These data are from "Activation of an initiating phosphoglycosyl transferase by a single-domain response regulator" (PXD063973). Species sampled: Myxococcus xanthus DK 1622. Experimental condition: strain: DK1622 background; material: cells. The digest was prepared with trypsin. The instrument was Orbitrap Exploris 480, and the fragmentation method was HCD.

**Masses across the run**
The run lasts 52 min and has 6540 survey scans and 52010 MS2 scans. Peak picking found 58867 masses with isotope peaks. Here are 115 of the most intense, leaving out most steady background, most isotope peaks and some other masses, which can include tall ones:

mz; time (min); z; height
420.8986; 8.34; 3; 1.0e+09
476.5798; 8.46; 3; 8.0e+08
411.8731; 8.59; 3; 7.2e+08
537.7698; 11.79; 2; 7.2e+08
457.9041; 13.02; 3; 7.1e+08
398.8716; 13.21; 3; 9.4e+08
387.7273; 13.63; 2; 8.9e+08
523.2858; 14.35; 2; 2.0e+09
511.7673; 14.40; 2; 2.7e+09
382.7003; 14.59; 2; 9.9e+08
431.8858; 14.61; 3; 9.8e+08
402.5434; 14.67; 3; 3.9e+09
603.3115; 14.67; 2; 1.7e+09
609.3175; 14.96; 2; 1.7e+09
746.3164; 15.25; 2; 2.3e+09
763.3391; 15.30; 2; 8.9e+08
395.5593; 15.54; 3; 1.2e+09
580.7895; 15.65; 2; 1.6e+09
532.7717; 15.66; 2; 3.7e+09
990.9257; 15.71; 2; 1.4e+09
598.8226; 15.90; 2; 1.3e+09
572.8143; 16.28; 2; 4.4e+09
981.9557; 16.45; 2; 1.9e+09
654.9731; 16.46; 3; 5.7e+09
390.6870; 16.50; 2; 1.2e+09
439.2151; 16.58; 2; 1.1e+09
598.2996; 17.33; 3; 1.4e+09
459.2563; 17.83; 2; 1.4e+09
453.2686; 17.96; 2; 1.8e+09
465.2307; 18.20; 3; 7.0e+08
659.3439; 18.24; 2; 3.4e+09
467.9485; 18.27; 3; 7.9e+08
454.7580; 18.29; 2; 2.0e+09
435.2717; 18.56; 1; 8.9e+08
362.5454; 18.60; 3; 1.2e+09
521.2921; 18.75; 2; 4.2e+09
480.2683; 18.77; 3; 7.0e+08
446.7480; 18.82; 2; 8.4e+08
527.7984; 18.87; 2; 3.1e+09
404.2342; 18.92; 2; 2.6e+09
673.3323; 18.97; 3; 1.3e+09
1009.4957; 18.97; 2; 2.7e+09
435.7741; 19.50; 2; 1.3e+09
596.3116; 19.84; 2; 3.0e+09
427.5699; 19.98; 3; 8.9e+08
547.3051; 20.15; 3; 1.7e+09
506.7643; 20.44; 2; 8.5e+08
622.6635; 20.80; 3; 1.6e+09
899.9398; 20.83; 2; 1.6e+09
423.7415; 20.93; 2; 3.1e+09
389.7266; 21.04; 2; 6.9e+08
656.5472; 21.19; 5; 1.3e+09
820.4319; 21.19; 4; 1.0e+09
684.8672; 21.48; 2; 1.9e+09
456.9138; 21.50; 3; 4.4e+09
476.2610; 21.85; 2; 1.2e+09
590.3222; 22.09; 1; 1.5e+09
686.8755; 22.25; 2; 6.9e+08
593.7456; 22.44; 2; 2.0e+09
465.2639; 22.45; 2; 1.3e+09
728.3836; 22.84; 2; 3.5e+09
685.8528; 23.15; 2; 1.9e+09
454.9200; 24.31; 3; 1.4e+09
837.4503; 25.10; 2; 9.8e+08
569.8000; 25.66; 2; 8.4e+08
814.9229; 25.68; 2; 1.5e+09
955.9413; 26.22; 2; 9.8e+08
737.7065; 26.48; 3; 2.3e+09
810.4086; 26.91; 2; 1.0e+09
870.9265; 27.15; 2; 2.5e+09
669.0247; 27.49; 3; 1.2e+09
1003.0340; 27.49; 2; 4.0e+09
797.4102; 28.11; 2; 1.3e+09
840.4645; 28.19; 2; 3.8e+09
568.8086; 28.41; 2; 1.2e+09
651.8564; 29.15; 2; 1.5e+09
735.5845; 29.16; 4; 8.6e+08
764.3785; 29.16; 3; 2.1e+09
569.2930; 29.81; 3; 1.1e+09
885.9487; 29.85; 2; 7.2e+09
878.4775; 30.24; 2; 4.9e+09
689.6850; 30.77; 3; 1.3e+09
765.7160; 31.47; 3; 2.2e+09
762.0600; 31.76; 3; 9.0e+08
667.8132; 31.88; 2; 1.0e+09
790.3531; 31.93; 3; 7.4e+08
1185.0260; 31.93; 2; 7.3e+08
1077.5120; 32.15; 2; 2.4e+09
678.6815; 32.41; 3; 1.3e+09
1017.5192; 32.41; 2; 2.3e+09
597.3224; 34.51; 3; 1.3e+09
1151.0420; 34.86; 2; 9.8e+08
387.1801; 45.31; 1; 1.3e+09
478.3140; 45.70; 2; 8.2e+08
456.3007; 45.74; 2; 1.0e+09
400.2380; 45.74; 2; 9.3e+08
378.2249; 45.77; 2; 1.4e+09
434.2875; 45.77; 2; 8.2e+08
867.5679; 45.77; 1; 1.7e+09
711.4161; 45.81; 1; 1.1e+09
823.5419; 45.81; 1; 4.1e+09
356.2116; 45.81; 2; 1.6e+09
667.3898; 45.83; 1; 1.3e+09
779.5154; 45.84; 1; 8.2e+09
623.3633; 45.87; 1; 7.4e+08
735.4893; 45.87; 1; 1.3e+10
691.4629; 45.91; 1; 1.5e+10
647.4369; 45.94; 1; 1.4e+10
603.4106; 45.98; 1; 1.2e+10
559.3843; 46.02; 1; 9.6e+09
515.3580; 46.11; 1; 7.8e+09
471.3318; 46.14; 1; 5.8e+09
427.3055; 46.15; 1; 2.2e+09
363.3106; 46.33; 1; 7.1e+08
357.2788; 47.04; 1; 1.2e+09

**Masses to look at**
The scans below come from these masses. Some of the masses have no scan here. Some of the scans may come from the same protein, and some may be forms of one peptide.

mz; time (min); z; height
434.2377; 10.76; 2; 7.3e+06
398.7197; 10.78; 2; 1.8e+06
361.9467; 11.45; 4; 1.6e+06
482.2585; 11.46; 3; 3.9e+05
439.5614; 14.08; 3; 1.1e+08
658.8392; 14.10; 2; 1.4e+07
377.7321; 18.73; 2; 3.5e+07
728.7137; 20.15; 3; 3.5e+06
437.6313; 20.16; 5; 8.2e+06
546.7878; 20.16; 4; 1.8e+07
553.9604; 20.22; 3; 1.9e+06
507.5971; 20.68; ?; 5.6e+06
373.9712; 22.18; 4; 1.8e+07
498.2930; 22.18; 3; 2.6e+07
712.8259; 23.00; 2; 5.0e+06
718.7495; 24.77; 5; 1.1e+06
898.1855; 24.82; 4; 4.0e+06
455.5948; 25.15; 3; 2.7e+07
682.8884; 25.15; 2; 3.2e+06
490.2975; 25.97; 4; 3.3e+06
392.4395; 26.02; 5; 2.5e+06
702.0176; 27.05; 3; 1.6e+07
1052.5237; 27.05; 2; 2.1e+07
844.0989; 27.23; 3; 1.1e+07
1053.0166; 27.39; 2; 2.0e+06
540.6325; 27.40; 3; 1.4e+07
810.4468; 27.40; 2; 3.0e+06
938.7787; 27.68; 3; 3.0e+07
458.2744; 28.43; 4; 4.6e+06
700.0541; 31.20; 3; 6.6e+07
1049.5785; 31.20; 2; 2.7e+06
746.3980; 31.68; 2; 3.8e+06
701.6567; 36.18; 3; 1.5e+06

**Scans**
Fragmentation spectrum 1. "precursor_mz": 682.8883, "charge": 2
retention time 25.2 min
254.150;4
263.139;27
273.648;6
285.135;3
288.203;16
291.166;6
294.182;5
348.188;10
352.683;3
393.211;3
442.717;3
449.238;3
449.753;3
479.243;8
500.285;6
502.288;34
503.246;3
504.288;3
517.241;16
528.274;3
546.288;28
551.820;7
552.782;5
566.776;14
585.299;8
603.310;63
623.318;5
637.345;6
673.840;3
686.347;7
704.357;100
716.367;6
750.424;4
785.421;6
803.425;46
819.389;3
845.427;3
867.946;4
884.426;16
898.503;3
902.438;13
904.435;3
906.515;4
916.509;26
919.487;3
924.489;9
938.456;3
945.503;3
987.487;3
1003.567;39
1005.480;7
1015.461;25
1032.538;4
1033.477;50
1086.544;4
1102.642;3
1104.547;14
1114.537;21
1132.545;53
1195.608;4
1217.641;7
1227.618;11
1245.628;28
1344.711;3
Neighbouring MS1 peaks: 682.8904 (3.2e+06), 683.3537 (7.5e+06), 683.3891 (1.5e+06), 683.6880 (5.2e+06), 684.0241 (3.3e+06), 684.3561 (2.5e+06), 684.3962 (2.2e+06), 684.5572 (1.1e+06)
Peak annotations: y2 +LR at 288.203 | y4 +PD at 500.285 | y5 +H at 637.345 | y6 +L at 750.424 | y8 +GV at 906.515 | y9 +P at 1003.567 | y9^2 at 502.288 | y10 +V at 1102.642 | y10^2 at 551.820 | b2 +VY at 263.139
Proposed peptide: VYVPGVLHPDLR
Estimated probability: 99%
Close rivals: none found

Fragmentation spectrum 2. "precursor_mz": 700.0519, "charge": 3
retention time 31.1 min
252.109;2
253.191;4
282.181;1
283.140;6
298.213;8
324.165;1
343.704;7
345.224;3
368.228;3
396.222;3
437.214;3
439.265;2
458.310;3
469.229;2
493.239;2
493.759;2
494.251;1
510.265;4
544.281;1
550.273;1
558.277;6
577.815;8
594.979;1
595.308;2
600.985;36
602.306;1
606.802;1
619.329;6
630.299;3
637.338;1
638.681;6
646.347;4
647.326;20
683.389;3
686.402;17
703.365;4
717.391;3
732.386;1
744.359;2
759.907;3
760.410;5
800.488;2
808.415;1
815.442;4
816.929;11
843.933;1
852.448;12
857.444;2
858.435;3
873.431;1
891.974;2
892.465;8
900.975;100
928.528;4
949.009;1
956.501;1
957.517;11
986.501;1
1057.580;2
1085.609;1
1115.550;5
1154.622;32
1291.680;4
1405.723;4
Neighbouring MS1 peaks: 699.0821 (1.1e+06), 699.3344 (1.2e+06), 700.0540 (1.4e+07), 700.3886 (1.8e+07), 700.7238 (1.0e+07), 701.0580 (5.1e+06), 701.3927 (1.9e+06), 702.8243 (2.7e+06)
Peak annotations: y3 +IGR at 345.224 | y4 +I at 458.310 | y6 +PM at 686.402 | y6^2 at 343.704 | y7 +E at 815.442 | y8 +L at 928.528 | y9 +E at 1057.580 | y10 +P at 1154.622 | y10^2 at 577.815 | y11 +H at 1291.680 | y11^2 at 646.347 | y12 +N at 1405.723 | y12^2 at 703.365 | y13^2 +I at 759.907 | y14^2 +N at 816.929 | y15^2 +A at 852.448 | y16^2 +P at 900.975 | y16^3 at 600.985 | y17^2 +I at 957.517 | y17^3 at 638.681 | b3 +AII at 298.213 | y11-H2O^2 at 637.338 | y14-NH3^2 at 808.415 | y15-NH3^2 at 843.933 | y16-H2O^2 at 891.974 | y16-NH3^2 at 892.465 | y17-NH3^2 at 949.009 | int. NH at 252.109 | int. IPA at 282.181 | int. PAN at 283.140 | int. IPAN at 396.222 | int. PELE at 469.229 | int. PANIN at 510.265 | int. PANINH at 647.326 | y13^2 M+1 at 760.410
Proposed peptide: AIIPANINHPELEPMIIGR
Estimated probability: 99%
Close rivals: none found

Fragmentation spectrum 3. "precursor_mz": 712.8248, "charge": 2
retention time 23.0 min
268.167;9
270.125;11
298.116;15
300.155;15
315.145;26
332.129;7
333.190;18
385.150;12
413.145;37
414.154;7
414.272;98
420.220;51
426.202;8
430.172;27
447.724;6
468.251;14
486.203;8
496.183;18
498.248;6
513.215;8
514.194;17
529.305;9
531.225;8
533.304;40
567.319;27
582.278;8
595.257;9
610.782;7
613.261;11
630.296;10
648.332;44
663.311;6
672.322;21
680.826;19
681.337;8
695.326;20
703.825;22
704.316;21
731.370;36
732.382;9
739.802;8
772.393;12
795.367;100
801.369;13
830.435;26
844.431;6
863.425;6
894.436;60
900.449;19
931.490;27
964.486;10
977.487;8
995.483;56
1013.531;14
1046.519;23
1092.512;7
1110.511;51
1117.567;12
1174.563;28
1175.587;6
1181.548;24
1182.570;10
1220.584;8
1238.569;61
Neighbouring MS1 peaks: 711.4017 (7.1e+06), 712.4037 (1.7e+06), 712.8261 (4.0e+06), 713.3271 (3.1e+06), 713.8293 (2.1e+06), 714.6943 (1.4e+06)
Peak annotations: y3 +TGR at 333.190 | y4 +S at 420.220 | y5 +L at 533.304 | y6 +D at 648.332 | y7 +M[Oxidation] at 795.367 | y8 +V at 894.436 | y8^2 at 447.724 | y9 +T at 995.483 | y9^2 at 498.248 | y10 +D at 1110.511 | y11 +A at 1181.548 | y12 +G at 1238.569 | b3 +WGA at 315.145 | b4 +D at 430.172 | b5 +T at 531.225 | y7-CH4SO at 731.370 | y8-CH4SO at 830.435 | y9-CH4SO at 931.490 | y10-CH4SO at 1046.519 | y11-H2O^2 at 582.278 | y12-CH4SO at 1174.563 | y12-H2O^2 at 610.782 | b5-H2O at 513.215 | precursor-CH4SO^2 at 680.826 | precursor-H2O^2 at 703.825 | precursor-NH3^2 at 704.316
Proposed peptide: WGADTVM[Oxidation]DLSTGR
Estimated probability: 99%
Close rivals: none found

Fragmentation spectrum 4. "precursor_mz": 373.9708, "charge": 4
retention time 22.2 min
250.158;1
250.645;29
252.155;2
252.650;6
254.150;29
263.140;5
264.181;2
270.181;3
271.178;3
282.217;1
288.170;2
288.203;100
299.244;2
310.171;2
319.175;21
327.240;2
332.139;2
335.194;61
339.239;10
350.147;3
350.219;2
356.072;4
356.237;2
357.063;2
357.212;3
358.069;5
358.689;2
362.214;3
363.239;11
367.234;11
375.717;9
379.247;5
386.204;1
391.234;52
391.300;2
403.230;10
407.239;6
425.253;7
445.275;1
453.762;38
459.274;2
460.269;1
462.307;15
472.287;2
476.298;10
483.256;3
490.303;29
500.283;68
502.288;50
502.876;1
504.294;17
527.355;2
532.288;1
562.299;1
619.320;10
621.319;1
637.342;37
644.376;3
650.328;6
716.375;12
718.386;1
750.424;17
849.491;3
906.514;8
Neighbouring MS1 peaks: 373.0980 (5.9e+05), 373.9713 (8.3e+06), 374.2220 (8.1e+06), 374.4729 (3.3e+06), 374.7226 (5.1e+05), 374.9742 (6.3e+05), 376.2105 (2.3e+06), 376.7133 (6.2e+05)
Relative to scan 1, this peptide measures about 128.09 Da heavier. The peaks in common include that scan's y2, y4, y5, y6, y8 and y9^2. Moved by the same mass: that scan's b2 to 391.234 (b3 here).
Peak annotations: y2 +LR at 288.203 | y3 +D at 403.230 | y4 +P at 500.283 | y4^2 at 250.645 | y5 +H at 637.342 | y5^2 at 319.175 | y6 +L at 750.424 | y6^2 at 375.717 | y7 +V at 849.491 | y7^2 at 425.253 | y8 +G at 906.514 | y8^2 at 453.762 | y9^2 +P at 502.288 | y9^3 at 335.194 | b3 +KVY at 391.234 | b4 +V at 490.303 | b6 +PG at 644.376 | y2-NH3 at 271.178 | y3-NH3 at 386.204 | y4-NH3 at 483.256 | y5-H2O^2 at 310.171 | b4-H2O at 472.287 | a3 at 363.239 | a4 at 462.307 | int. VPG at 254.150 | int. VY at 263.140 | int. GVL at 270.181 | int. HPD at 350.147 | int. VLH at 350.219 | int. PGVL at 367.234 | int. GVLH at 407.239 | int. PGVLH at 504.294
Proposed peptide: KVYVPGVLHPDLR
Estimated probability: 99%
Close rivals: none found

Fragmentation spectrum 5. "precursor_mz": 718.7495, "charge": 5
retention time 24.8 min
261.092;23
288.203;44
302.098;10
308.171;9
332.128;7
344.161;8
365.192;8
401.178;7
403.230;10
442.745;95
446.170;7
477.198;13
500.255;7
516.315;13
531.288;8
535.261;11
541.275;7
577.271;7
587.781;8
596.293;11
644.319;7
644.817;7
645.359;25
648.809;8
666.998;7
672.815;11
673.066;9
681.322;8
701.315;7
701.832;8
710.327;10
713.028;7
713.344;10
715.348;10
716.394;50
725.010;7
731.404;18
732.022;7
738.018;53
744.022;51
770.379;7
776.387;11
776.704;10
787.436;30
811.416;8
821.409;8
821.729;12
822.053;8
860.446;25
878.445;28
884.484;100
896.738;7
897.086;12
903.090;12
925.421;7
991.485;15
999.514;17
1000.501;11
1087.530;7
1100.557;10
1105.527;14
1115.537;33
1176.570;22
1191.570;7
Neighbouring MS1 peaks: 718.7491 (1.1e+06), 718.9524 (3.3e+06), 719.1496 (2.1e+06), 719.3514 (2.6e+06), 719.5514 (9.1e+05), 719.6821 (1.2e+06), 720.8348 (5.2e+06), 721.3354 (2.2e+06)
Peak annotations: y2 +LR at 288.203 | y3 +D at 403.230 | y4 +L at 516.315 | y5 +E at 645.359 | y6 +A at 716.394 | y7 +A at 787.436 | y8 +P at 884.484 | y8^2 at 442.745 | y9 +D at 999.514 | y9^2 at 500.255 | y10 +T at 1100.557 | b3 +LGH at 308.171 | b4 +G at 365.192 | b6 +PD at 577.271 | b12 at 1191.570 | b12^2 at 596.293 | b13^2 +P at 644.817 | b16^2 +PVH at 811.416 | b16^3 at 541.275 | b19^3 +VYD at 666.998 | b21^3 +SS at 725.010 | b22^2 +G at 1115.537 | b22^3 at 744.022 | b23^3 +P at 776.387 | b12-NH3^2 at 587.781 | b19-NH3^2 at 991.485 | precursor-NH3^5 at 715.348 | int. PYTD at 477.198
Proposed peptide: LGHGPDAKETANPPVHVYDSSGPYTDPAAELDLR
Estimated probability: 99%
Close rivals: none found
Looks chimeric with: MEANMESLENLR/2 at m/z 718.83, with b2 at 261.092 | b3 at 332.128 | b4 at 446.170 | y4 at 531.288 | y6 at 731.404 | y7 at 860.446 | y9 at 1105.527 | y10 at 1176.570

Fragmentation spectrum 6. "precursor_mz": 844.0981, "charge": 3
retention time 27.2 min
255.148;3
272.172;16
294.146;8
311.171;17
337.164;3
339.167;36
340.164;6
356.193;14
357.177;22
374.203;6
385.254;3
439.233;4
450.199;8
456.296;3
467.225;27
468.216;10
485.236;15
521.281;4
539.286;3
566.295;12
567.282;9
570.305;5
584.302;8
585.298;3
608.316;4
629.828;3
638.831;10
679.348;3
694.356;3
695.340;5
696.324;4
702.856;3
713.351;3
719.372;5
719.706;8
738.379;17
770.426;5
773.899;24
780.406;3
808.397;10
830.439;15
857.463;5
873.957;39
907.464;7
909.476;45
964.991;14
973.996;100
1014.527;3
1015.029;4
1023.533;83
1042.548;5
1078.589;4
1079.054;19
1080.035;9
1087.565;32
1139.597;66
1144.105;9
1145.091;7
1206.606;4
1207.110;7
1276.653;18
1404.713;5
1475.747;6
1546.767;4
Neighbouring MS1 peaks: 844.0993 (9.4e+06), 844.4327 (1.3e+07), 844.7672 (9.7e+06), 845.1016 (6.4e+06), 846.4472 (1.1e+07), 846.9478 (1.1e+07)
Peak annotations: y2 +PR at 272.172 | y3 +I at 385.254 | y4 +A at 456.296 | y7 +WGA at 770.426 | y8 +S at 857.463 | y10 +GQ at 1042.548 | y11 +P at 1139.597 | y11^2 at 570.305 | y12 +H at 1276.653 | y12^2 at 638.831 | y13 +Q at 1404.713 | y13^2 at 702.856 | y14 +A at 1475.747 | y14^2 at 738.379 | y15^2 +A at 773.899 | y16^2 +L at 830.439 | y17^2 +S at 873.957 | y18^2 +A at 909.476 | y19^2 +E at 973.996 | y20^2 +V at 1023.533 | y21^2 +Q at 1087.565 | y22^2 +L at 1144.105 | b3 +ENL at 357.177 | b4 +Q at 485.236 | b5 +V at 584.302 | b6 +E at 713.351 | y2-NH3 at 255.148 | y12-H2O^2 at 629.828 | y13-NH3^2 at 694.356 | y19-H2O^2 at 964.991 | y20-H2O^2 at 1014.527 | y20-NH3^2 at 1015.029 | y21-NH3^2 at 1079.054 | b3-H2O at 339.167 | b4-H2O at 467.225 | b4-NH3 at 468.216 | b5-H2O at 566.295 | b5-NH3 at 567.282 | b6-H2O at 695.340 | b6-NH3 at 696.324 | int. AQH at 337.164 | int. NLQ at 356.193
Proposed peptide: ENLQVEASLAAQHPGQSWGAAIPR
Estimated probability: 99%
Close rivals: none found

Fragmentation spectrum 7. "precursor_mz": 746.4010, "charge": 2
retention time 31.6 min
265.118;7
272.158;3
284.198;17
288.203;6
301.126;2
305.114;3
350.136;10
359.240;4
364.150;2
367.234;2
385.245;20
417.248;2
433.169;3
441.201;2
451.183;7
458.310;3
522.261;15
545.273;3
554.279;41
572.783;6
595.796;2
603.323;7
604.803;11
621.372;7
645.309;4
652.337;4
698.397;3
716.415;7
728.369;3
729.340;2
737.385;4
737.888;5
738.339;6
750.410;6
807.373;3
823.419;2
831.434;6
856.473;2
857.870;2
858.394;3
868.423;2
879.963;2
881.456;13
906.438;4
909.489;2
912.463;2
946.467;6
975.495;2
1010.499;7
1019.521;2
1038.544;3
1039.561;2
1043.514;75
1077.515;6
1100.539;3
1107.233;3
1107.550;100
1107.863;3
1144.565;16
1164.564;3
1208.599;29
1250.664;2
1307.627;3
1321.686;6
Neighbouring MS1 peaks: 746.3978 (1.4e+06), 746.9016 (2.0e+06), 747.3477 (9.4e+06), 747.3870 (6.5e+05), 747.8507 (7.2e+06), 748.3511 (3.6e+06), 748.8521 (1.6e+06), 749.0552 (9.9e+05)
Peak annotations: y2 +LR at 288.203 | y3 +A at 359.240 | y4 +V at 458.310 | y5 +Y at 621.372 | y6 +E at 750.410 | y7 +M at 881.456 | y8 +E at 1010.499 | y9 +P at 1107.550 | y9^2 at 554.279 | y10 +T at 1208.599 | y10^2 at 604.803 | y11 +I at 1321.686 | b3 +GII at 284.198 | b4 +T at 385.245 | y9-H2O^2 at 545.273 | y10-H2O^2 at 595.796 | y11-H2O^2 at 652.337 | b4-H2O at 367.234 | precursor-NH3^2 at 737.888
Proposed peptide: GIITPEMEYVALR
Estimated probability: 99%
Close rivals: none found
Looks chimeric with: DAYTPDDIWELR/2 at m/z 747.35, with b3 at 350.136 | y3 at 417.248 | b4 at 451.183 | y4 at 603.323 | y6 at 831.434 | y7 at 946.467 | y8 at 1043.514 | y9 at 1144.565 | y10 at 1307.627

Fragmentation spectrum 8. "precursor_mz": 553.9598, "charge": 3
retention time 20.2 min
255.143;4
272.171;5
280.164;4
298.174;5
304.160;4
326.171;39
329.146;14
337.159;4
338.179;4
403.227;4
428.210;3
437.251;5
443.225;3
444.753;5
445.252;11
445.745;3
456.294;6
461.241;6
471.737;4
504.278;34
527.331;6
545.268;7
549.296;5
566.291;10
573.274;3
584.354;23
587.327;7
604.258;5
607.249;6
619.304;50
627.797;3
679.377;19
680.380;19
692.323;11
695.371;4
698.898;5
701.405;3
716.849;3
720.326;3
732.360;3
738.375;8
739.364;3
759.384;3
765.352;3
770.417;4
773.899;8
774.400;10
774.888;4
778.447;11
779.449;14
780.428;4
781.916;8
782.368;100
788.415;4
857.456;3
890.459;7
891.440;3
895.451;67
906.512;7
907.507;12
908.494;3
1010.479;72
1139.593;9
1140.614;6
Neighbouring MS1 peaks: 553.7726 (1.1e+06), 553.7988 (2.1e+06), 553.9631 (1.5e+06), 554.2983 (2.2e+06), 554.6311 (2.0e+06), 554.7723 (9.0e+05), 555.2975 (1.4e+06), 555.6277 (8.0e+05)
Compared with scan 6, this peptide measures about 870.41 Da lighter. Recurring here: that scan's y2, y4, y7, y8, y11, y14^2 and y15^2.
Peak annotations: y2 +PR at 272.171 | y4 +AI at 456.294 | y5 +A at 527.331 | y6 +G at 584.354 | y7 +W at 770.417 | y8 +S at 857.456 | y11 +PGQ at 1139.593 | y14^2 +AQH at 738.375 | y15^2 +A at 773.899 | b7^2 at 338.179 | b9 +QS at 890.459 | y2-NH3 at 255.143 | y15^2 M+1 at 774.400
Proposed peptide: LAAQHPGQSWGAAIPR
Estimated probability: 90%
Close rivals: none found

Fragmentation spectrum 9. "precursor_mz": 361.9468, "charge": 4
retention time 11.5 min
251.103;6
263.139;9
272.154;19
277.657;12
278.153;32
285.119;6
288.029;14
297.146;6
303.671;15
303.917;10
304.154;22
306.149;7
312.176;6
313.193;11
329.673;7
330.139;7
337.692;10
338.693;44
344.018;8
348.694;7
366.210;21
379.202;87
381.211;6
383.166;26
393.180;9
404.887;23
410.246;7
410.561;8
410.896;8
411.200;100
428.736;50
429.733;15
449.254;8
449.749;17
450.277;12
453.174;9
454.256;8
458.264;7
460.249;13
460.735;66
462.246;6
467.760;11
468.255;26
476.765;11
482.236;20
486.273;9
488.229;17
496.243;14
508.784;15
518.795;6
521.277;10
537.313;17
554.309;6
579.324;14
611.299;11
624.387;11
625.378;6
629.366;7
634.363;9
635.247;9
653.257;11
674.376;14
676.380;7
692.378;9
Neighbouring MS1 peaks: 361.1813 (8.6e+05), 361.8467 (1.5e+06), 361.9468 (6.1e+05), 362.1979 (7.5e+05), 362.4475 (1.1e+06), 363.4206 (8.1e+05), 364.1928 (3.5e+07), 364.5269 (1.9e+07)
Peak annotations: y4 at 537.313 | y5 +H at 674.376 | y5^2 at 337.692 | y7^2 +QL at 458.264 | y8^2 +T at 508.784 | y10^3 +NV at 410.561 | b4 at 330.139 | y7-NH3^2 at 449.749 | b5-H2O at 411.200 | y10^3 M+1 at 410.896
Proposed peptide: SGANVTQLHYARK
Estimated probability: 99%
Close rivals: none found

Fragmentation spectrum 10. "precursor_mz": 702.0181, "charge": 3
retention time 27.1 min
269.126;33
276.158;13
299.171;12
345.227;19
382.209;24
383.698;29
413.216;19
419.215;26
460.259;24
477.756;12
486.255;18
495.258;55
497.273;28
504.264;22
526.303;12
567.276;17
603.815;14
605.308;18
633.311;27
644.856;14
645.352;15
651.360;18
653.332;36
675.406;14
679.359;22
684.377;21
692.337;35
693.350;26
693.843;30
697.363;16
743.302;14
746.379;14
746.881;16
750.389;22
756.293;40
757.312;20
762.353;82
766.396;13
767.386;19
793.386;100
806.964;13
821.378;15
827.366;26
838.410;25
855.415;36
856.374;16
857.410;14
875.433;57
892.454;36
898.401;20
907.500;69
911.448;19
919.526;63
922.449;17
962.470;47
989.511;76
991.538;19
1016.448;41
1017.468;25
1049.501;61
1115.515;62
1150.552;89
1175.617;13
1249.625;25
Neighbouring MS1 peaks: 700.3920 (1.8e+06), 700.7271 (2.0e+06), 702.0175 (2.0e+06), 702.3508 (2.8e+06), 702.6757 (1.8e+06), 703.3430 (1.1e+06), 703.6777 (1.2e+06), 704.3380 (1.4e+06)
Peak annotations: y2 +EK at 276.158 | y4 +EV at 504.264 | y5 +E at 633.311 | y6 +E at 762.353 | y7 +I at 875.433 | y8 +S at 962.470 | y9 +S at 1049.501 | y10 +T at 1150.552 | y11 +V at 1249.625 | b3 +INA at 299.171 | b4 +N at 413.216 | b5 +I at 526.303 | b7 +GN at 697.363 | y4-H2O at 486.255 | b7-H2O at 679.359 | b8-H2O at 766.396 | b9-NH3 at 838.410
Proposed peptide: INANIGNSAVTSSIEEEVEK
Estimated probability: 99%
Close rivals: none found

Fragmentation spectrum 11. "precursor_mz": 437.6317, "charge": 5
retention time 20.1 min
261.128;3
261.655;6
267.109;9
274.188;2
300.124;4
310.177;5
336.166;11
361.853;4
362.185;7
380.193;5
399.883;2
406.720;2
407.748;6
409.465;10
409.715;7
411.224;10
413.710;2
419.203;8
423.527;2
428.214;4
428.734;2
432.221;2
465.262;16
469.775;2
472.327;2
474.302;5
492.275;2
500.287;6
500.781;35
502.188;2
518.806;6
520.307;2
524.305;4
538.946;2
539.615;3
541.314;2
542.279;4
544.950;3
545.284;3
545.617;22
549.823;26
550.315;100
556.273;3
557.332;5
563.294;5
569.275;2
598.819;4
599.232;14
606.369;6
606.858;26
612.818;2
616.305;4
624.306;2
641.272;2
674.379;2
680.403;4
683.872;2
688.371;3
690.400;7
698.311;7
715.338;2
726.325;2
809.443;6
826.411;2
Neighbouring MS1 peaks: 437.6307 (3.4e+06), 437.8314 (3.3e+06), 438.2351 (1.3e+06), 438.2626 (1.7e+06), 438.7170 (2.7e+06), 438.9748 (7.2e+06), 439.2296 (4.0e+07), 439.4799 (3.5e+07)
Peak annotations: y2 +YK at 310.177 | y3 +T at 411.224 | y4 +I at 524.305 | y6 +GV at 680.403 | y7 +E at 809.443 | y9^2 +VK at 518.806 | y14^3 at 545.617 | b2 +EH at 267.109 | b3 +L at 380.193 | b11^2 at 624.306 | b3-H2O at 362.185 | b4-H2O at 419.203
Proposed peptide: EHLGLPDRDDVKEGVITYK
Estimated probability: 99%
Close rivals: none found

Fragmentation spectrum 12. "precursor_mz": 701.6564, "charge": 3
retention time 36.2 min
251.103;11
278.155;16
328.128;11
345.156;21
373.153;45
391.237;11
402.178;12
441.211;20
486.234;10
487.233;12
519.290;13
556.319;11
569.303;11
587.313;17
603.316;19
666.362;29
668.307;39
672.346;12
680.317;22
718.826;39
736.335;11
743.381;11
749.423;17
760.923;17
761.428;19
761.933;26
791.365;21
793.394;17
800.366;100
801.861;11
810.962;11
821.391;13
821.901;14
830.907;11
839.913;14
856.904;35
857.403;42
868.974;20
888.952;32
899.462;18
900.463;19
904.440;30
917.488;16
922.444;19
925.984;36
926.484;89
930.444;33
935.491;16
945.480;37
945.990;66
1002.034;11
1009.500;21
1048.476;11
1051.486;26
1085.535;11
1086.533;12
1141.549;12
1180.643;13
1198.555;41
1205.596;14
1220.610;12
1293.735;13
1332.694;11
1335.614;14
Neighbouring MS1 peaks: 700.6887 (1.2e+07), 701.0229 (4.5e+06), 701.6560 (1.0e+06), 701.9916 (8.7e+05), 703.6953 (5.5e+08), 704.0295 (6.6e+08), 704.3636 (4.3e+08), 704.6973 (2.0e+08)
Peak annotations: y2 +MK at 278.155 | y3 +I at 391.237 | y5 +C[Carbamidomethyl]E at 680.317 | y6 +I at 793.394 | y7 +E at 922.444 | y8 +E at 1051.486 | y9 +F at 1198.555 | y10 +H at 1335.614 | y10^2 at 668.307 | y11^2 +T at 718.826 | y12^2 +Y at 800.366 | y13^2 +L at 856.904 | y14^2 +F at 930.444 | y7-H2O at 904.440 | y12-H2O^2 at 791.365 | b3-H2O at 373.153 | b4-H2O at 486.234 | int. YTH at 402.178 | y13^2 M+1 at 857.403
Proposed peptide: ENFLYTHFEEIC[Carbamidomethyl]EIMK
Estimated probability: 99%
Close rivals: none found

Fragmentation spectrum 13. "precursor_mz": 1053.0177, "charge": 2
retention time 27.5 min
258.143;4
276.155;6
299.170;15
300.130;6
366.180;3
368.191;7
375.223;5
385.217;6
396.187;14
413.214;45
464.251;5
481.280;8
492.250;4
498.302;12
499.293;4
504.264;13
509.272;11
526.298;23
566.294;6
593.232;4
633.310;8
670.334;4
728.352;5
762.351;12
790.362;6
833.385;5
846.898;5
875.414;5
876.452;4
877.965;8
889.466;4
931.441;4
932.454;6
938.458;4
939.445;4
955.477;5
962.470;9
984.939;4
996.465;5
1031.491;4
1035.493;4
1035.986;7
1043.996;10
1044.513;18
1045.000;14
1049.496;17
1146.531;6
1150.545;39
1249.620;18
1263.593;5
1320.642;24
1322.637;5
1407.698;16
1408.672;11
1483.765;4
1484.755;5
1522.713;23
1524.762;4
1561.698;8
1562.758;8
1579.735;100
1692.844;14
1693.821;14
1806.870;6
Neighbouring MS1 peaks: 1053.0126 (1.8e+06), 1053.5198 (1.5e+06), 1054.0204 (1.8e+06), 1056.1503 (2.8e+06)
Against scan 10, the neutral mass is about 0.99 Da heavier. The peaks in common include that scan's y2, y4, y5, y6, y8, y9, y10 and y11.
Peak annotations: y2 +EK at 276.155 | y3 +V at 375.223 | y4 +E at 504.264 | y5 +E at 633.310 | y6 +E at 762.351 | y8 +SI at 962.470 | y9 +S at 1049.496 | y10 +T at 1150.545 | y11 +V at 1249.620 | y12 +A at 1320.642 | y13 +S at 1407.698 | y14 +N[Deamidated] at 1522.713 | y15 +G at 1579.735 | y15^2 at 790.362 | y16 +I at 1692.844 | y16^2 at 846.898 | y17 +N at 1806.870 | y18^2 +A at 939.445 | y19^2 +N at 996.465 | b3 +INA at 299.170 | b4 +N at 413.214 | b5 +I at 526.298 | b10 at 955.477 | y2-H2O at 258.143 | y9-H2O at 1031.491 | y15-H2O at 1561.698 | b4-NH3 at 396.187 | b5-NH3 at 509.272 | b6-NH3 at 566.294 | b10-NH3 at 938.458 | a4 at 385.217 | a5 at 498.302 | precursor-H2O^2 at 1043.996 | precursor-NH3^2 at 1044.513 | int. NAN at 300.130
Proposed peptide: INANIGN[Deamidated]SAVTSSIEEEVEK
Estimated probability: 98%
Close rivals: none found

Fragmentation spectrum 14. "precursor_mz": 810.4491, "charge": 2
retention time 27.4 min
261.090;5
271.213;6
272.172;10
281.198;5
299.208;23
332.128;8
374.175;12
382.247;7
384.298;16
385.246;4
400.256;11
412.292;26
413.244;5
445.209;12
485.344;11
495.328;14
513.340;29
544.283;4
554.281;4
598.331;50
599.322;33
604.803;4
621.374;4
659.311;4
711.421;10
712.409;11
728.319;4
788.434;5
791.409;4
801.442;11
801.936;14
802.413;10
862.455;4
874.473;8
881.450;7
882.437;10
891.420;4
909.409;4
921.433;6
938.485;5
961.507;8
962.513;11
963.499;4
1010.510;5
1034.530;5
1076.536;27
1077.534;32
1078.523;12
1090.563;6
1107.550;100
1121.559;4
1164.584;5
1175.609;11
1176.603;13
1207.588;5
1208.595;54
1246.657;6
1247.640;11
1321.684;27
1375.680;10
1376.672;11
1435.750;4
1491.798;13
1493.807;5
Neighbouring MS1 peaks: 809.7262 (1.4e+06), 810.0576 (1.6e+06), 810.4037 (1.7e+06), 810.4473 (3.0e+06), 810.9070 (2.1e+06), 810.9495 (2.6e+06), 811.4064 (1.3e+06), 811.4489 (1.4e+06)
Compared with scan 7, the neutral mass is about 128.10 Da heavier. Shared peaks include scan 7's y5, y7, y8, y9, y9^2, y10, y10^2 and y11. Shifted by that mass: scan 7's b3 to 412.292 (b4 here), b4 to 513.340 (b5 here).
Peak annotations: y5 at 621.374 | y7 +ME at 881.450 | y8 +E at 1010.510 | y9 +P at 1107.550 | y9^2 at 554.281 | y10 +T at 1208.595 | y10^2 at 604.803 | y11 +I at 1321.684 | y13 +GI at 1491.798 | b3 +KGI at 299.208 | b4 +I at 412.292 | b5 +T at 513.340 | b3-H2O at 281.198 | b5-H2O at 495.328 | a3 at 271.213 | a4 at 384.298 | a5 at 485.344 | precursor-H2O^2 at 801.442 | precursor-NH3^2 at 801.936 | int. EM at 261.090 | int. GIIT at 385.246
Proposed peptide: KGIITPEMEYVALR
Estimated probability: 90%
Close rivals: none found
Looks chimeric with: LMEAVDSYIPTPQR/2 at m/z 810.41, with b3 at 374.175 | b4 at 445.209 | b5 at 544.283 | y5 at 598.331 | b6 at 659.311 | y7 at 874.473 | b8 at 909.409 | y8 at 961.507 | y9 at 1076.536 | y10 at 1175.609 | y12 at 1375.680

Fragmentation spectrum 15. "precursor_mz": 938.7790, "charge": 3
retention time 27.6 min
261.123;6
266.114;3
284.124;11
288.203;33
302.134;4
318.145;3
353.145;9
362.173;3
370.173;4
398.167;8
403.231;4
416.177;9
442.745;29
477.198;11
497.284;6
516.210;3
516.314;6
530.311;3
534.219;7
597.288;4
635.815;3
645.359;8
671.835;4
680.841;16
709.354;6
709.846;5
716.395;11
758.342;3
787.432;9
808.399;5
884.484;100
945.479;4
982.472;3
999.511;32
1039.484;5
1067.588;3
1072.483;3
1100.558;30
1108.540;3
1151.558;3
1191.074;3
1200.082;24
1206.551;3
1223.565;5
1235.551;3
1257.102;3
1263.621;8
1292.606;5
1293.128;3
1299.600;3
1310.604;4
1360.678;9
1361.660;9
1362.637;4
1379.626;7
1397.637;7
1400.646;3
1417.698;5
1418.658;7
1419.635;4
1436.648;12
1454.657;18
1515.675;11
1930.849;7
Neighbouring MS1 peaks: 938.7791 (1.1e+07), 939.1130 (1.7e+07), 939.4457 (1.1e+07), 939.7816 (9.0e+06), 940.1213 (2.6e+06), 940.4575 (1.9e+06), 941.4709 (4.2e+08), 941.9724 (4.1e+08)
Against scan 5, this peptide measures about 775.40 Da lighter. Shared peaks include that scan's y4, y5, y6, y7, y8, y8^2, y9 and y10. Moved by the same mass: scan 5's b12 to 416.177 (b4 here).
Peak annotations: y2 +LR at 288.203 | y3 +D at 403.231 | y4 +L at 516.314 | y5 +E at 645.359 | y6 +A at 716.395 | y7 +A at 787.432 | y8 +P at 884.484 | y8^2 at 442.745 | y9 +D at 999.511 | y10 +T at 1100.558 | y11 +Y at 1263.621 | y12 +P at 1360.678 | y12^2 at 680.841 | y13 +G at 1417.698 | y21^2 at 1151.558 | y22^2 +P at 1200.082 | y23^2 +N at 1257.102 | b3 +ETA at 302.134 | b4 +N at 416.177 | b7 +PPV at 709.354 | b9 +HV at 945.479 | b10 +Y at 1108.540 | b11 +D at 1223.565 | b12 +S at 1310.604 | b13 +S at 1397.637 | b14 +G at 1454.657 | b18 at 1930.849 | b23^2 at 1206.551 | y12-H2O^2 at 671.835 | y22-H2O^2 at 1191.074 | b3-H2O at 284.124 | b4-H2O at 398.167 | b13-H2O at 1379.626 | b14-H2O at 1436.648 | int. PY at 261.123 | int. GPY at 318.145 | int. PYT at 362.173 | int. PYTD at 477.198 | int. PPVHV at 530.311 | int. PAAELD at 597.288
Proposed peptide: ETANPPVHVYDSSGPYTDPAAELDLR
Estimated probability: 99%
Close rivals: none found

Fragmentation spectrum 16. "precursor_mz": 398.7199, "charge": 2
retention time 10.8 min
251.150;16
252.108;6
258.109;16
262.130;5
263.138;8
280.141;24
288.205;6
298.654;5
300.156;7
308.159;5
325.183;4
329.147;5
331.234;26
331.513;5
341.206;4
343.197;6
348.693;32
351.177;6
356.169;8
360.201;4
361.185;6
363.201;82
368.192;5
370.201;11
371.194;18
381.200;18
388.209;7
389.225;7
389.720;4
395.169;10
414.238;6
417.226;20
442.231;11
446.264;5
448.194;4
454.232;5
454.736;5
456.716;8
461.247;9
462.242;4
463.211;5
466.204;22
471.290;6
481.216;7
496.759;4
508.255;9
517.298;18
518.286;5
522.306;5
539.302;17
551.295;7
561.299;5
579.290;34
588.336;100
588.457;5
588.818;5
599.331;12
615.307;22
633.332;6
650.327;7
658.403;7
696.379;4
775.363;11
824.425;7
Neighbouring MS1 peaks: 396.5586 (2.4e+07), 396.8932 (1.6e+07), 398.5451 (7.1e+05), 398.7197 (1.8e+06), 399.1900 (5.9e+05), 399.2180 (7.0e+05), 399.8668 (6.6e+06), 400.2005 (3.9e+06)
Peak annotations: y3 +LAK at 331.234 | y4 +D at 446.264 | y5 +A at 517.298 | y6 +A at 588.336 | y7^2 +H at 363.201 | b3 +AHA at 280.141 | b4 +A at 351.177 | b5 +D at 466.204 | b6 +L at 579.290 | b7 +A at 650.327 | b3-H2O at 262.130 | b5-H2O at 448.194 | a6 at 551.295 | int. AAD at 258.109 | int. ADL at 300.156 | int. AADL at 371.194 | int. HAAD at 395.169
Proposed peptide: AHAADLAK
Estimated probability: 99%
Close rivals: none found

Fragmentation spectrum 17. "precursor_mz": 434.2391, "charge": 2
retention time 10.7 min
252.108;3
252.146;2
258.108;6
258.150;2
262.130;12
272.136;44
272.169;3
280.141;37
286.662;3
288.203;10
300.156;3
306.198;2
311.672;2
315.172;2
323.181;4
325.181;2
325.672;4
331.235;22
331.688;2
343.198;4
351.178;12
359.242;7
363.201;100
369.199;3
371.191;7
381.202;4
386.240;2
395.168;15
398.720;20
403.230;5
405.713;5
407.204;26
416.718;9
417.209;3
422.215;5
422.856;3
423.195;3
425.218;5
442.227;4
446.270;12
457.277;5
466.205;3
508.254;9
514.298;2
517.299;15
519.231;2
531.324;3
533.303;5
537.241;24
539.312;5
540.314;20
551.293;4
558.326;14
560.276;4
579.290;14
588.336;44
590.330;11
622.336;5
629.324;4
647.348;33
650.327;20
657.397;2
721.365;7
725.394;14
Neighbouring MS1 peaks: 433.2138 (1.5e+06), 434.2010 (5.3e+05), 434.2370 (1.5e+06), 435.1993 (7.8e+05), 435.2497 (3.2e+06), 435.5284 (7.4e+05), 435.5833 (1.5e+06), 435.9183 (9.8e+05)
Relative to scan 16, the neutral mass is about 71.04 Da heavier. The two peak together, so the shorter may have broken off the longer in the ion source. Shared peaks include scan 16's y3, y5, y6 and y7^2. Moved by the same mass: that scan's b3 to 351.178 (b4 here), b4 to 422.215 (b5 here), b5 to 537.241 (b6 here), b6 to 650.327 (b7 here), b7 to 721.365 (b8 here).
Peak annotations: y3 +LAK at 331.235 | y5 +AD at 517.299 | y6 +A at 588.336 | y7 +H at 725.394 | y7^2 at 363.201 | y8^2 +A at 398.720 | b3 +AAH at 280.141 | b4 +A at 351.178 | b5 +A at 422.215 | b6 +D at 537.241 | b7 +L at 650.327 | b8 +A at 721.365 | b3-H2O at 262.130 | b6-H2O at 519.231 | a3 at 252.146 | a4 at 323.181 | a7 at 622.336 | int. AAD at 258.108 | int. ADL at 300.156 | int. AADL at 371.191 | int. HAAD at 395.168
Proposed peptide: AAHAADLAK
Estimated probability: 99%
Close rivals: none found

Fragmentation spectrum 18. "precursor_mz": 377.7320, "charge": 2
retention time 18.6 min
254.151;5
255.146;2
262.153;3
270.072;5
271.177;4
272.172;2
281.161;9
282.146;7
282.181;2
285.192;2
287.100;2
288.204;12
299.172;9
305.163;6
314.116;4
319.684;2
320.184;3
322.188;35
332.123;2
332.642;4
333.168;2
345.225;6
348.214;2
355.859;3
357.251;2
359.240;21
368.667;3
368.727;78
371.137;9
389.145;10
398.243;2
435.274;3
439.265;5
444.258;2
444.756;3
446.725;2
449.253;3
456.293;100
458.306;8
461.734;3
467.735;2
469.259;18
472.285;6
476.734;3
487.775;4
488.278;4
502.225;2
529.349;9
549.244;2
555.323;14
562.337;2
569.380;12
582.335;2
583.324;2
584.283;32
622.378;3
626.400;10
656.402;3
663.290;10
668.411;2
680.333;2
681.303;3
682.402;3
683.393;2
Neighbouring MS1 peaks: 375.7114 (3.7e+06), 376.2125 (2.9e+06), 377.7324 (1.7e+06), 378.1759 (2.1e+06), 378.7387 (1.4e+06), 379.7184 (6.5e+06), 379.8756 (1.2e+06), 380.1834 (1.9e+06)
Peak annotations: y2 +LR at 288.204 | y3 +A at 359.240 | y4 +P at 456.293 | y5 +L at 569.380 | y5^2 at 285.192 | y6 +G at 626.400 | b3 +QGL at 299.172 | y4-NH3 at 439.265 | b3-H2O at 281.161 | b3-NH3 at 282.146 | b5-H2O at 449.253 | b6-H2O at 562.337 | a3 at 271.177 | precursor-H2O^2 at 368.727 | int. LPA at 282.181
Proposed peptide: QGLPALR
Estimated probability: 80%
Close rivals: none found

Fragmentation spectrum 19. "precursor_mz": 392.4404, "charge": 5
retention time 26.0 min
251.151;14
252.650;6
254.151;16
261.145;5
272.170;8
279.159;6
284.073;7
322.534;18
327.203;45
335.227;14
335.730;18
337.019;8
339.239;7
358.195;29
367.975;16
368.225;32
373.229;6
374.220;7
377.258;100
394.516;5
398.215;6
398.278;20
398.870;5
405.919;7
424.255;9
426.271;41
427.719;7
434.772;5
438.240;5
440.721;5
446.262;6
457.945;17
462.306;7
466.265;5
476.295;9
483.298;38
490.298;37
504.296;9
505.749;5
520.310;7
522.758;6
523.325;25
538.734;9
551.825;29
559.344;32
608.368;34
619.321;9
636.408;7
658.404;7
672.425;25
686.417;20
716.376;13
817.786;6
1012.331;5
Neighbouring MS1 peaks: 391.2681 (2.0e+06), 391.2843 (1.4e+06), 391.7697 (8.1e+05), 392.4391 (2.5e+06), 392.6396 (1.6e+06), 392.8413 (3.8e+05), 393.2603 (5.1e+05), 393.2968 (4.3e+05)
Against scan 4, this peptide measures about 465.31 Da heavier. Shared peaks include scan 4's b4. Moved by the same mass, divided by the ion's charge: that scan's y4^2 to 483.298 (y8^2 here), y5^2 to 551.825 (y9^2 here), y6^2 to 608.368 (y10^2 here), y8^2 to 686.417 (y12^2 here).
Peak annotations: y6^2 at 377.258 | y7^2 +D at 434.772 | y8^2 +P at 483.298 | y8^3 at 322.534 | y9^2 +H at 551.825 | y9^3 at 368.225 | y10^2 +L at 608.368 | y10^3 at 405.919 | y12^2 +GV at 686.417 | y12^3 at 457.945 | y14^3 +VP at 523.325 | b4 at 490.298 | b3-H2O at 373.229 | a4 at 462.306 | int. LH at 251.151 | int. VPG at 254.151 | int. PGVLH at 504.296
Proposed peptide: KVYVPGVLHPDLRVPLR
Estimated probability: 99%
Close rivals: none found

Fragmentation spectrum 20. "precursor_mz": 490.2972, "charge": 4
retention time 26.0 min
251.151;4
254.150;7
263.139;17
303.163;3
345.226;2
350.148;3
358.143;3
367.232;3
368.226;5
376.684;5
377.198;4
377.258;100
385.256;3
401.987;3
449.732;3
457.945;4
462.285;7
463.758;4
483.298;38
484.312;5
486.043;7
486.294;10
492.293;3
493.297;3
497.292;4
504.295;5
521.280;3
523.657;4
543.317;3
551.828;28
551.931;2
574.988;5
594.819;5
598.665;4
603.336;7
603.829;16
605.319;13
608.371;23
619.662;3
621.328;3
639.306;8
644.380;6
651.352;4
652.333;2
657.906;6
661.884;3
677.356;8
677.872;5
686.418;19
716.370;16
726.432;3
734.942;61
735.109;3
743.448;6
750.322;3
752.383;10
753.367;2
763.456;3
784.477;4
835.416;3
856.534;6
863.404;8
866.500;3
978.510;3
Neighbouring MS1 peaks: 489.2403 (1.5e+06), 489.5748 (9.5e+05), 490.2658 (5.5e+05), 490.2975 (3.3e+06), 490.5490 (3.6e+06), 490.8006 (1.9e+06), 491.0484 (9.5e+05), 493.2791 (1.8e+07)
The same neutral mass as scan 19, in a different charge state and at about the same time. Shared peaks include that scan's y6^2, y8^2, y9^2, y9^3, y10^2, y12^2 and y12^3.
Peak annotations: y3 +PLR at 385.256 | y6^2 +LRV at 377.258 | y8^2 +PD at 483.298 | y9^2 +H at 551.828 | y9^3 at 368.226 | y10^2 +L at 608.371 | y11^2 +V at 657.906 | y12^2 +G at 686.418 | y12^3 at 457.945 | y13^2 +P at 734.942 | y14^2 +V at 784.477 | b6 at 644.380 | b7 +V at 743.448 | b8 +L at 856.534 | b9^2 +H at 497.292 | b11^2 +PD at 603.336 | b13^3 +LR at 492.293 | y9-NH3^2 at 543.317 | b7-NH3 at 726.432 | b11-NH3^2 at 594.819 | precursor-NH3^4 at 486.043 | int. LH at 251.151 | int. VPG at 254.150 | int. VY at 263.139 | int. HPD at 350.148 | int. PGVL at 367.232 | int. PGVLH at 504.295 | precursor-NH3^4 M+1 at 486.294
Proposed peptide: KVYVPGVLHPDLRVPLR
Estimated probability: 99%
Close rivals: none found

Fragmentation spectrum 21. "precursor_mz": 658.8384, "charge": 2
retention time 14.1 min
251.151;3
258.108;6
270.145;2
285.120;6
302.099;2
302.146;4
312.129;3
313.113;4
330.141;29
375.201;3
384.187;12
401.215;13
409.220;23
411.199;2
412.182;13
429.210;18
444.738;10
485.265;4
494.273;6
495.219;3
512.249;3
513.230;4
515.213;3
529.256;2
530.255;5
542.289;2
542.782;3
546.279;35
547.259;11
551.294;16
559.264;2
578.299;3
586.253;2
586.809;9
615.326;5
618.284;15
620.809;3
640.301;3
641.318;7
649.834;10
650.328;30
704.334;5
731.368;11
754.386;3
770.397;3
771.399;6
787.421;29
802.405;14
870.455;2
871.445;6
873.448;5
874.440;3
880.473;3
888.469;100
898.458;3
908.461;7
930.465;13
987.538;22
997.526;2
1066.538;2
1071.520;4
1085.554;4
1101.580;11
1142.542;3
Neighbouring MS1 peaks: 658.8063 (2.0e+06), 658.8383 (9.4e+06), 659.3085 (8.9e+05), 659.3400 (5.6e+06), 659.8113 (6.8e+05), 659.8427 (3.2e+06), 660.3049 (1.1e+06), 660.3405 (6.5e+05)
Compared with scan 9, the neutral mass is about 128.10 Da lighter. Shared peaks include that scan's b4. Moved by the same mass, divided by the ion's charge: scan 9's y4 to 409.220 (y3 here), y5 to 546.279 (y4 here), y8^2 to 444.738 (y7^2 here).
Peak annotations: y3 +YAR at 409.220 | y4 +H at 546.279 | y6 +QL at 787.421 | y7 +T at 888.469 | y7^2 at 444.738 | y8 +V at 987.538 | y8^2 at 494.273 | y9 +N at 1101.580 | y9^2 at 551.294 | y10^2 +A at 586.809 | y11^2 +G at 615.326 | b4 at 330.141 | b5 +V at 429.210 | b6 +T at 530.255 | b8 +QL at 771.399 | b9 +H at 908.461 | b10 +Y at 1071.520 | y4-NH3 at 529.256 | y6-NH3 at 770.397 | y7-H2O at 870.455 | y7-NH3 at 871.445 | y8-H2O^2 at 485.265 | y9-H2O^2 at 542.289 | y9-NH3^2 at 542.782 | y10-NH3^2 at 578.299 | b4-H2O at 312.129 | b4-NH3 at 313.113 | b5-H2O at 411.199 | b5-NH3 at 412.182 | b6-H2O at 512.249 | b6-NH3 at 513.230 | b7-H2O at 640.301 | a4 at 302.146 | a5 at 401.215 | precursor-H2O^2 at 649.834 | precursor-NH3^2 at 650.328 | int. LH at 251.151
Proposed peptide: SGANVTQLHYAR
Estimated probability: 99%
Close rivals: none found
Looks chimeric with: AADEGAALAGDAER/2 at m/z 658.81, with b3 at 258.108 | y3 at 375.201 | b6 at 515.213 | y6 at 618.284 | y7 at 731.368 | y8 at 802.405 | y9 at 873.448 | y10 at 930.465

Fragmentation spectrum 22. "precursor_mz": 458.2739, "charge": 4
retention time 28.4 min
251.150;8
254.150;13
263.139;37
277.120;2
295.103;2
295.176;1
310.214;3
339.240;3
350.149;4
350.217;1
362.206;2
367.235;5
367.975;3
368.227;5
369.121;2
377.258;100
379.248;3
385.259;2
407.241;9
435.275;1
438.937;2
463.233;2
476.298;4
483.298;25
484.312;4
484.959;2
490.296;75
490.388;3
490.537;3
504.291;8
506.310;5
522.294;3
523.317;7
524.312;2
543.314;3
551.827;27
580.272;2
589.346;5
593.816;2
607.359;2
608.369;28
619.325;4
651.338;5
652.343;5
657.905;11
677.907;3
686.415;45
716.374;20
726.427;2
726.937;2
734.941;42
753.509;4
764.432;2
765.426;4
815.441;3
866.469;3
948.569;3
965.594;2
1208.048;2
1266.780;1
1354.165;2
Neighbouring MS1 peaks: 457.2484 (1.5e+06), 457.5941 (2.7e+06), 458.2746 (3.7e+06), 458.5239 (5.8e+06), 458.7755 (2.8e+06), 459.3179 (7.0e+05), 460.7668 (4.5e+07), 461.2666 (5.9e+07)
Relative to scan 20, the neutral mass is about 128.09 Da lighter. Shared peaks include that scan's y3, y6^2, y8^2, y9^2, y10^2, y11^2, y12^2 and y13^2.
Peak annotations: y3 +PLR at 385.259 | y6 +LRV at 753.509 | y6^2 at 377.258 | y8 +PD at 965.594 | y8^2 at 483.298 | y9^2 +H at 551.827 | y10^2 +L at 608.369 | y11^2 +V at 657.905 | y11^3 at 438.937 | y12^2 +G at 686.415 | y13^2 +P at 734.941 | y13^3 at 490.296 | y13^4 at 367.975 | y14^3 +V at 523.317 | b2 +VY at 263.139 | b3 +V at 362.206 | y8-NH3 at 948.569 | y9-NH3^2 at 543.314 | y12-NH3^2 at 677.907 | y13-NH3^2 at 726.427 | int. VPG at 254.150 | int. VPL at 310.214 | int. HPD at 350.149 | int. VLH at 350.217 | int. PGVL at 367.235 | int. LHPD at 463.233 | int. PGVLH at 504.291
Proposed peptide: VYVPGVLHPDLRVPLR
Estimated probability: 99%
Close rivals: none found
Looks chimeric with: HLGVVTLEFEVK/3 at m/z 457.59, with b2 at 251.150 | b4 at 407.241 | b5 at 506.310 | y4 at 522.294 | b6 at 607.359 | y5 at 651.338

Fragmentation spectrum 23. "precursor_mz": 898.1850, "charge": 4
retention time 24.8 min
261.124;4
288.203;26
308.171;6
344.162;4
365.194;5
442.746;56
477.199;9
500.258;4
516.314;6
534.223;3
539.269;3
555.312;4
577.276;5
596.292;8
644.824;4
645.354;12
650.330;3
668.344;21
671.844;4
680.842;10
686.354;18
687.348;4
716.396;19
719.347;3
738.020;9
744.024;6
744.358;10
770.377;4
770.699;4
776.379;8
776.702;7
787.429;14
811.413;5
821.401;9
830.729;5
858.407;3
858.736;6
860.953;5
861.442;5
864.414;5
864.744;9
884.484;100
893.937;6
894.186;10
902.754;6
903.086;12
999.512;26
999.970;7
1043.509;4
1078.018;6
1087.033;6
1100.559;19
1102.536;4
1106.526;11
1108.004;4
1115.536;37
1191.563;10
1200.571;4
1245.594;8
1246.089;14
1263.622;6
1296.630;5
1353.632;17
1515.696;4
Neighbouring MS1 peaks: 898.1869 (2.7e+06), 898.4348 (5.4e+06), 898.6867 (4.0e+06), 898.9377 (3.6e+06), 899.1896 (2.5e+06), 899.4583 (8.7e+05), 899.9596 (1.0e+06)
The same neutral mass as scan 5, at another charge and at about the same time. Shared peaks include that scan's y5, y6, y7, y8, y8^2, y9, y9^2 and y10.
Peak annotations: y2 +LR at 288.203 | y4 +LD at 516.314 | y5 +E at 645.354 | y6 +A at 716.396 | y7 +A at 787.429 | y8 +P at 884.484 | y8^2 at 442.746 | y9 +D at 999.512 | y9^2 at 500.258 | y10 +T at 1100.559 | y11 +Y at 1263.622 | y12^2 +P at 680.842 | y31^4 at 821.401 | b3 +LGH at 308.171 | b4 +G at 365.194 | b6 +PD at 577.276 | b11^2 at 539.269 | b12 +N at 1191.563 | b12^2 at 596.292 | b13^2 +P at 644.824 | b16^2 +PVH at 811.413 | b17^2 +V at 860.953 | b19^2 +YD at 999.970 | b20^2 +S at 1043.509 | b21^2 +S at 1087.033 | b22^2 +G at 1115.536 | b22^3 at 744.024 | b23^3 +P at 776.379 | b24^2 +Y at 1245.594 | b24^3 at 830.729 | b25^3 +T at 864.414 | b26^2 +D at 1353.632 | b26^3 at 902.754 | y12-H2O^2 at 671.844 | y14-NH3^2 at 744.358 | b21-H2O^2 at 1078.018 | b22-H2O^2 at 1106.526 | precursor-NH3^4 at 893.937 | int. PY at 261.124 | int. PYTD at 477.199 | b25^3 M+1 at 864.744 | precursor-NH3^4 M+1 at 894.186 | b26^3 M+1 at 903.086 | b24^2 M+1 at 1246.089
Proposed peptide: LGHGPDAKETANPPVHVYDSSGPYTDPAAELDLR
Estimated probability: 99%
Close rivals: none found

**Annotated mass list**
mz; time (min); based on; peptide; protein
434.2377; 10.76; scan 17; AAHAADLAK; thiC
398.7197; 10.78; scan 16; AHAADLAK; thiC
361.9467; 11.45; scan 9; SGANVTQLHYARK; thiC
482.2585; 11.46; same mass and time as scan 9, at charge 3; SGANVTQLHYARK; thiC
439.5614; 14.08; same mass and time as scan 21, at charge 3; SGANVTQLHYAR; thiC
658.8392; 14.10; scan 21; SGANVTQLHYAR; thiC
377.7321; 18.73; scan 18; QGLPALR (uncertain); thiC, if the peptide is right
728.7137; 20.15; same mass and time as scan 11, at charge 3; EHLGLPDRDDVKEGVITYK; thiC
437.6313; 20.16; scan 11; EHLGLPDRDDVKEGVITYK; thiC
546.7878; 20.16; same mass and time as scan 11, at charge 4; EHLGLPDRDDVKEGVITYK; thiC
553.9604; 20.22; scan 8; LAAQHPGQSWGAAIPR; thiC
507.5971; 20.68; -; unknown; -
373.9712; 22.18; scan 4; KVYVPGVLHPDLR; thiC
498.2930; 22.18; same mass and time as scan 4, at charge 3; KVYVPGVLHPDLR; thiC
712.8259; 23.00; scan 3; WGADTVM[Oxidation]DLSTGR; thiC
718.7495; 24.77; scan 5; LGHGPDAKETANPPVHVYDSSGPYTDPAAELDLR; thiC
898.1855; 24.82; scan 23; LGHGPDAKETANPPVHVYDSSGPYTDPAAELDLR; thiC
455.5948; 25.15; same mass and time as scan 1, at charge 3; VYVPGVLHPDLR; thiC
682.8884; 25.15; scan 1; VYVPGVLHPDLR; thiC
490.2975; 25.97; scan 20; KVYVPGVLHPDLRVPLR; thiC
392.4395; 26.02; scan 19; KVYVPGVLHPDLRVPLR; thiC
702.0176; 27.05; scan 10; INANIGNSAVTSSIEEEVEK; thiC
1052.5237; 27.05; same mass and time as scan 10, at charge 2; INANIGNSAVTSSIEEEVEK; thiC
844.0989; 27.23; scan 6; ENLQVEASLAAQHPGQSWGAAIPR; thiC
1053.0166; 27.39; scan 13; INANIGN[Deamidated]SAVTSSIEEEVEK; thiC
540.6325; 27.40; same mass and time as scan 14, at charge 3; KGIITPEMEYVALR; thiC
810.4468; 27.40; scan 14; KGIITPEMEYVALR; thiC
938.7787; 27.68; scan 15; ETANPPVHVYDSSGPYTDPAAELDLR; thiC
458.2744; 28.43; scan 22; VYVPGVLHPDLRVPLR; thiC
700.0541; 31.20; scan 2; AIIPANINHPELEPMIIGR; thiC
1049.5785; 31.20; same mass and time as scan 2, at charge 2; AIIPANINHPELEPMIIGR; thiC
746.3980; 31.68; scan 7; GIITPEMEYVALR; thiC
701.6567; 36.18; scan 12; ENFLYTHFEEIC[Carbamidomethyl]EIMK; thiC

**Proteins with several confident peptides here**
- Scans 1, 2, 3, 4, 5, 6, 7, 8, 9, 10, 11, 12, 13, 14, 15, 16, 17, 19, 20, 21, 22 and 23: 19 peptides of Phosphomethylpyrimidine synthase (thiC, Q1D4L3). These scans cover residues 28-44, 53-86, 139-188, 204-222, 228-247, 254-266, 361-376, 492-510 and 512-520 of its 624 residues. Scan 18 may belong here too.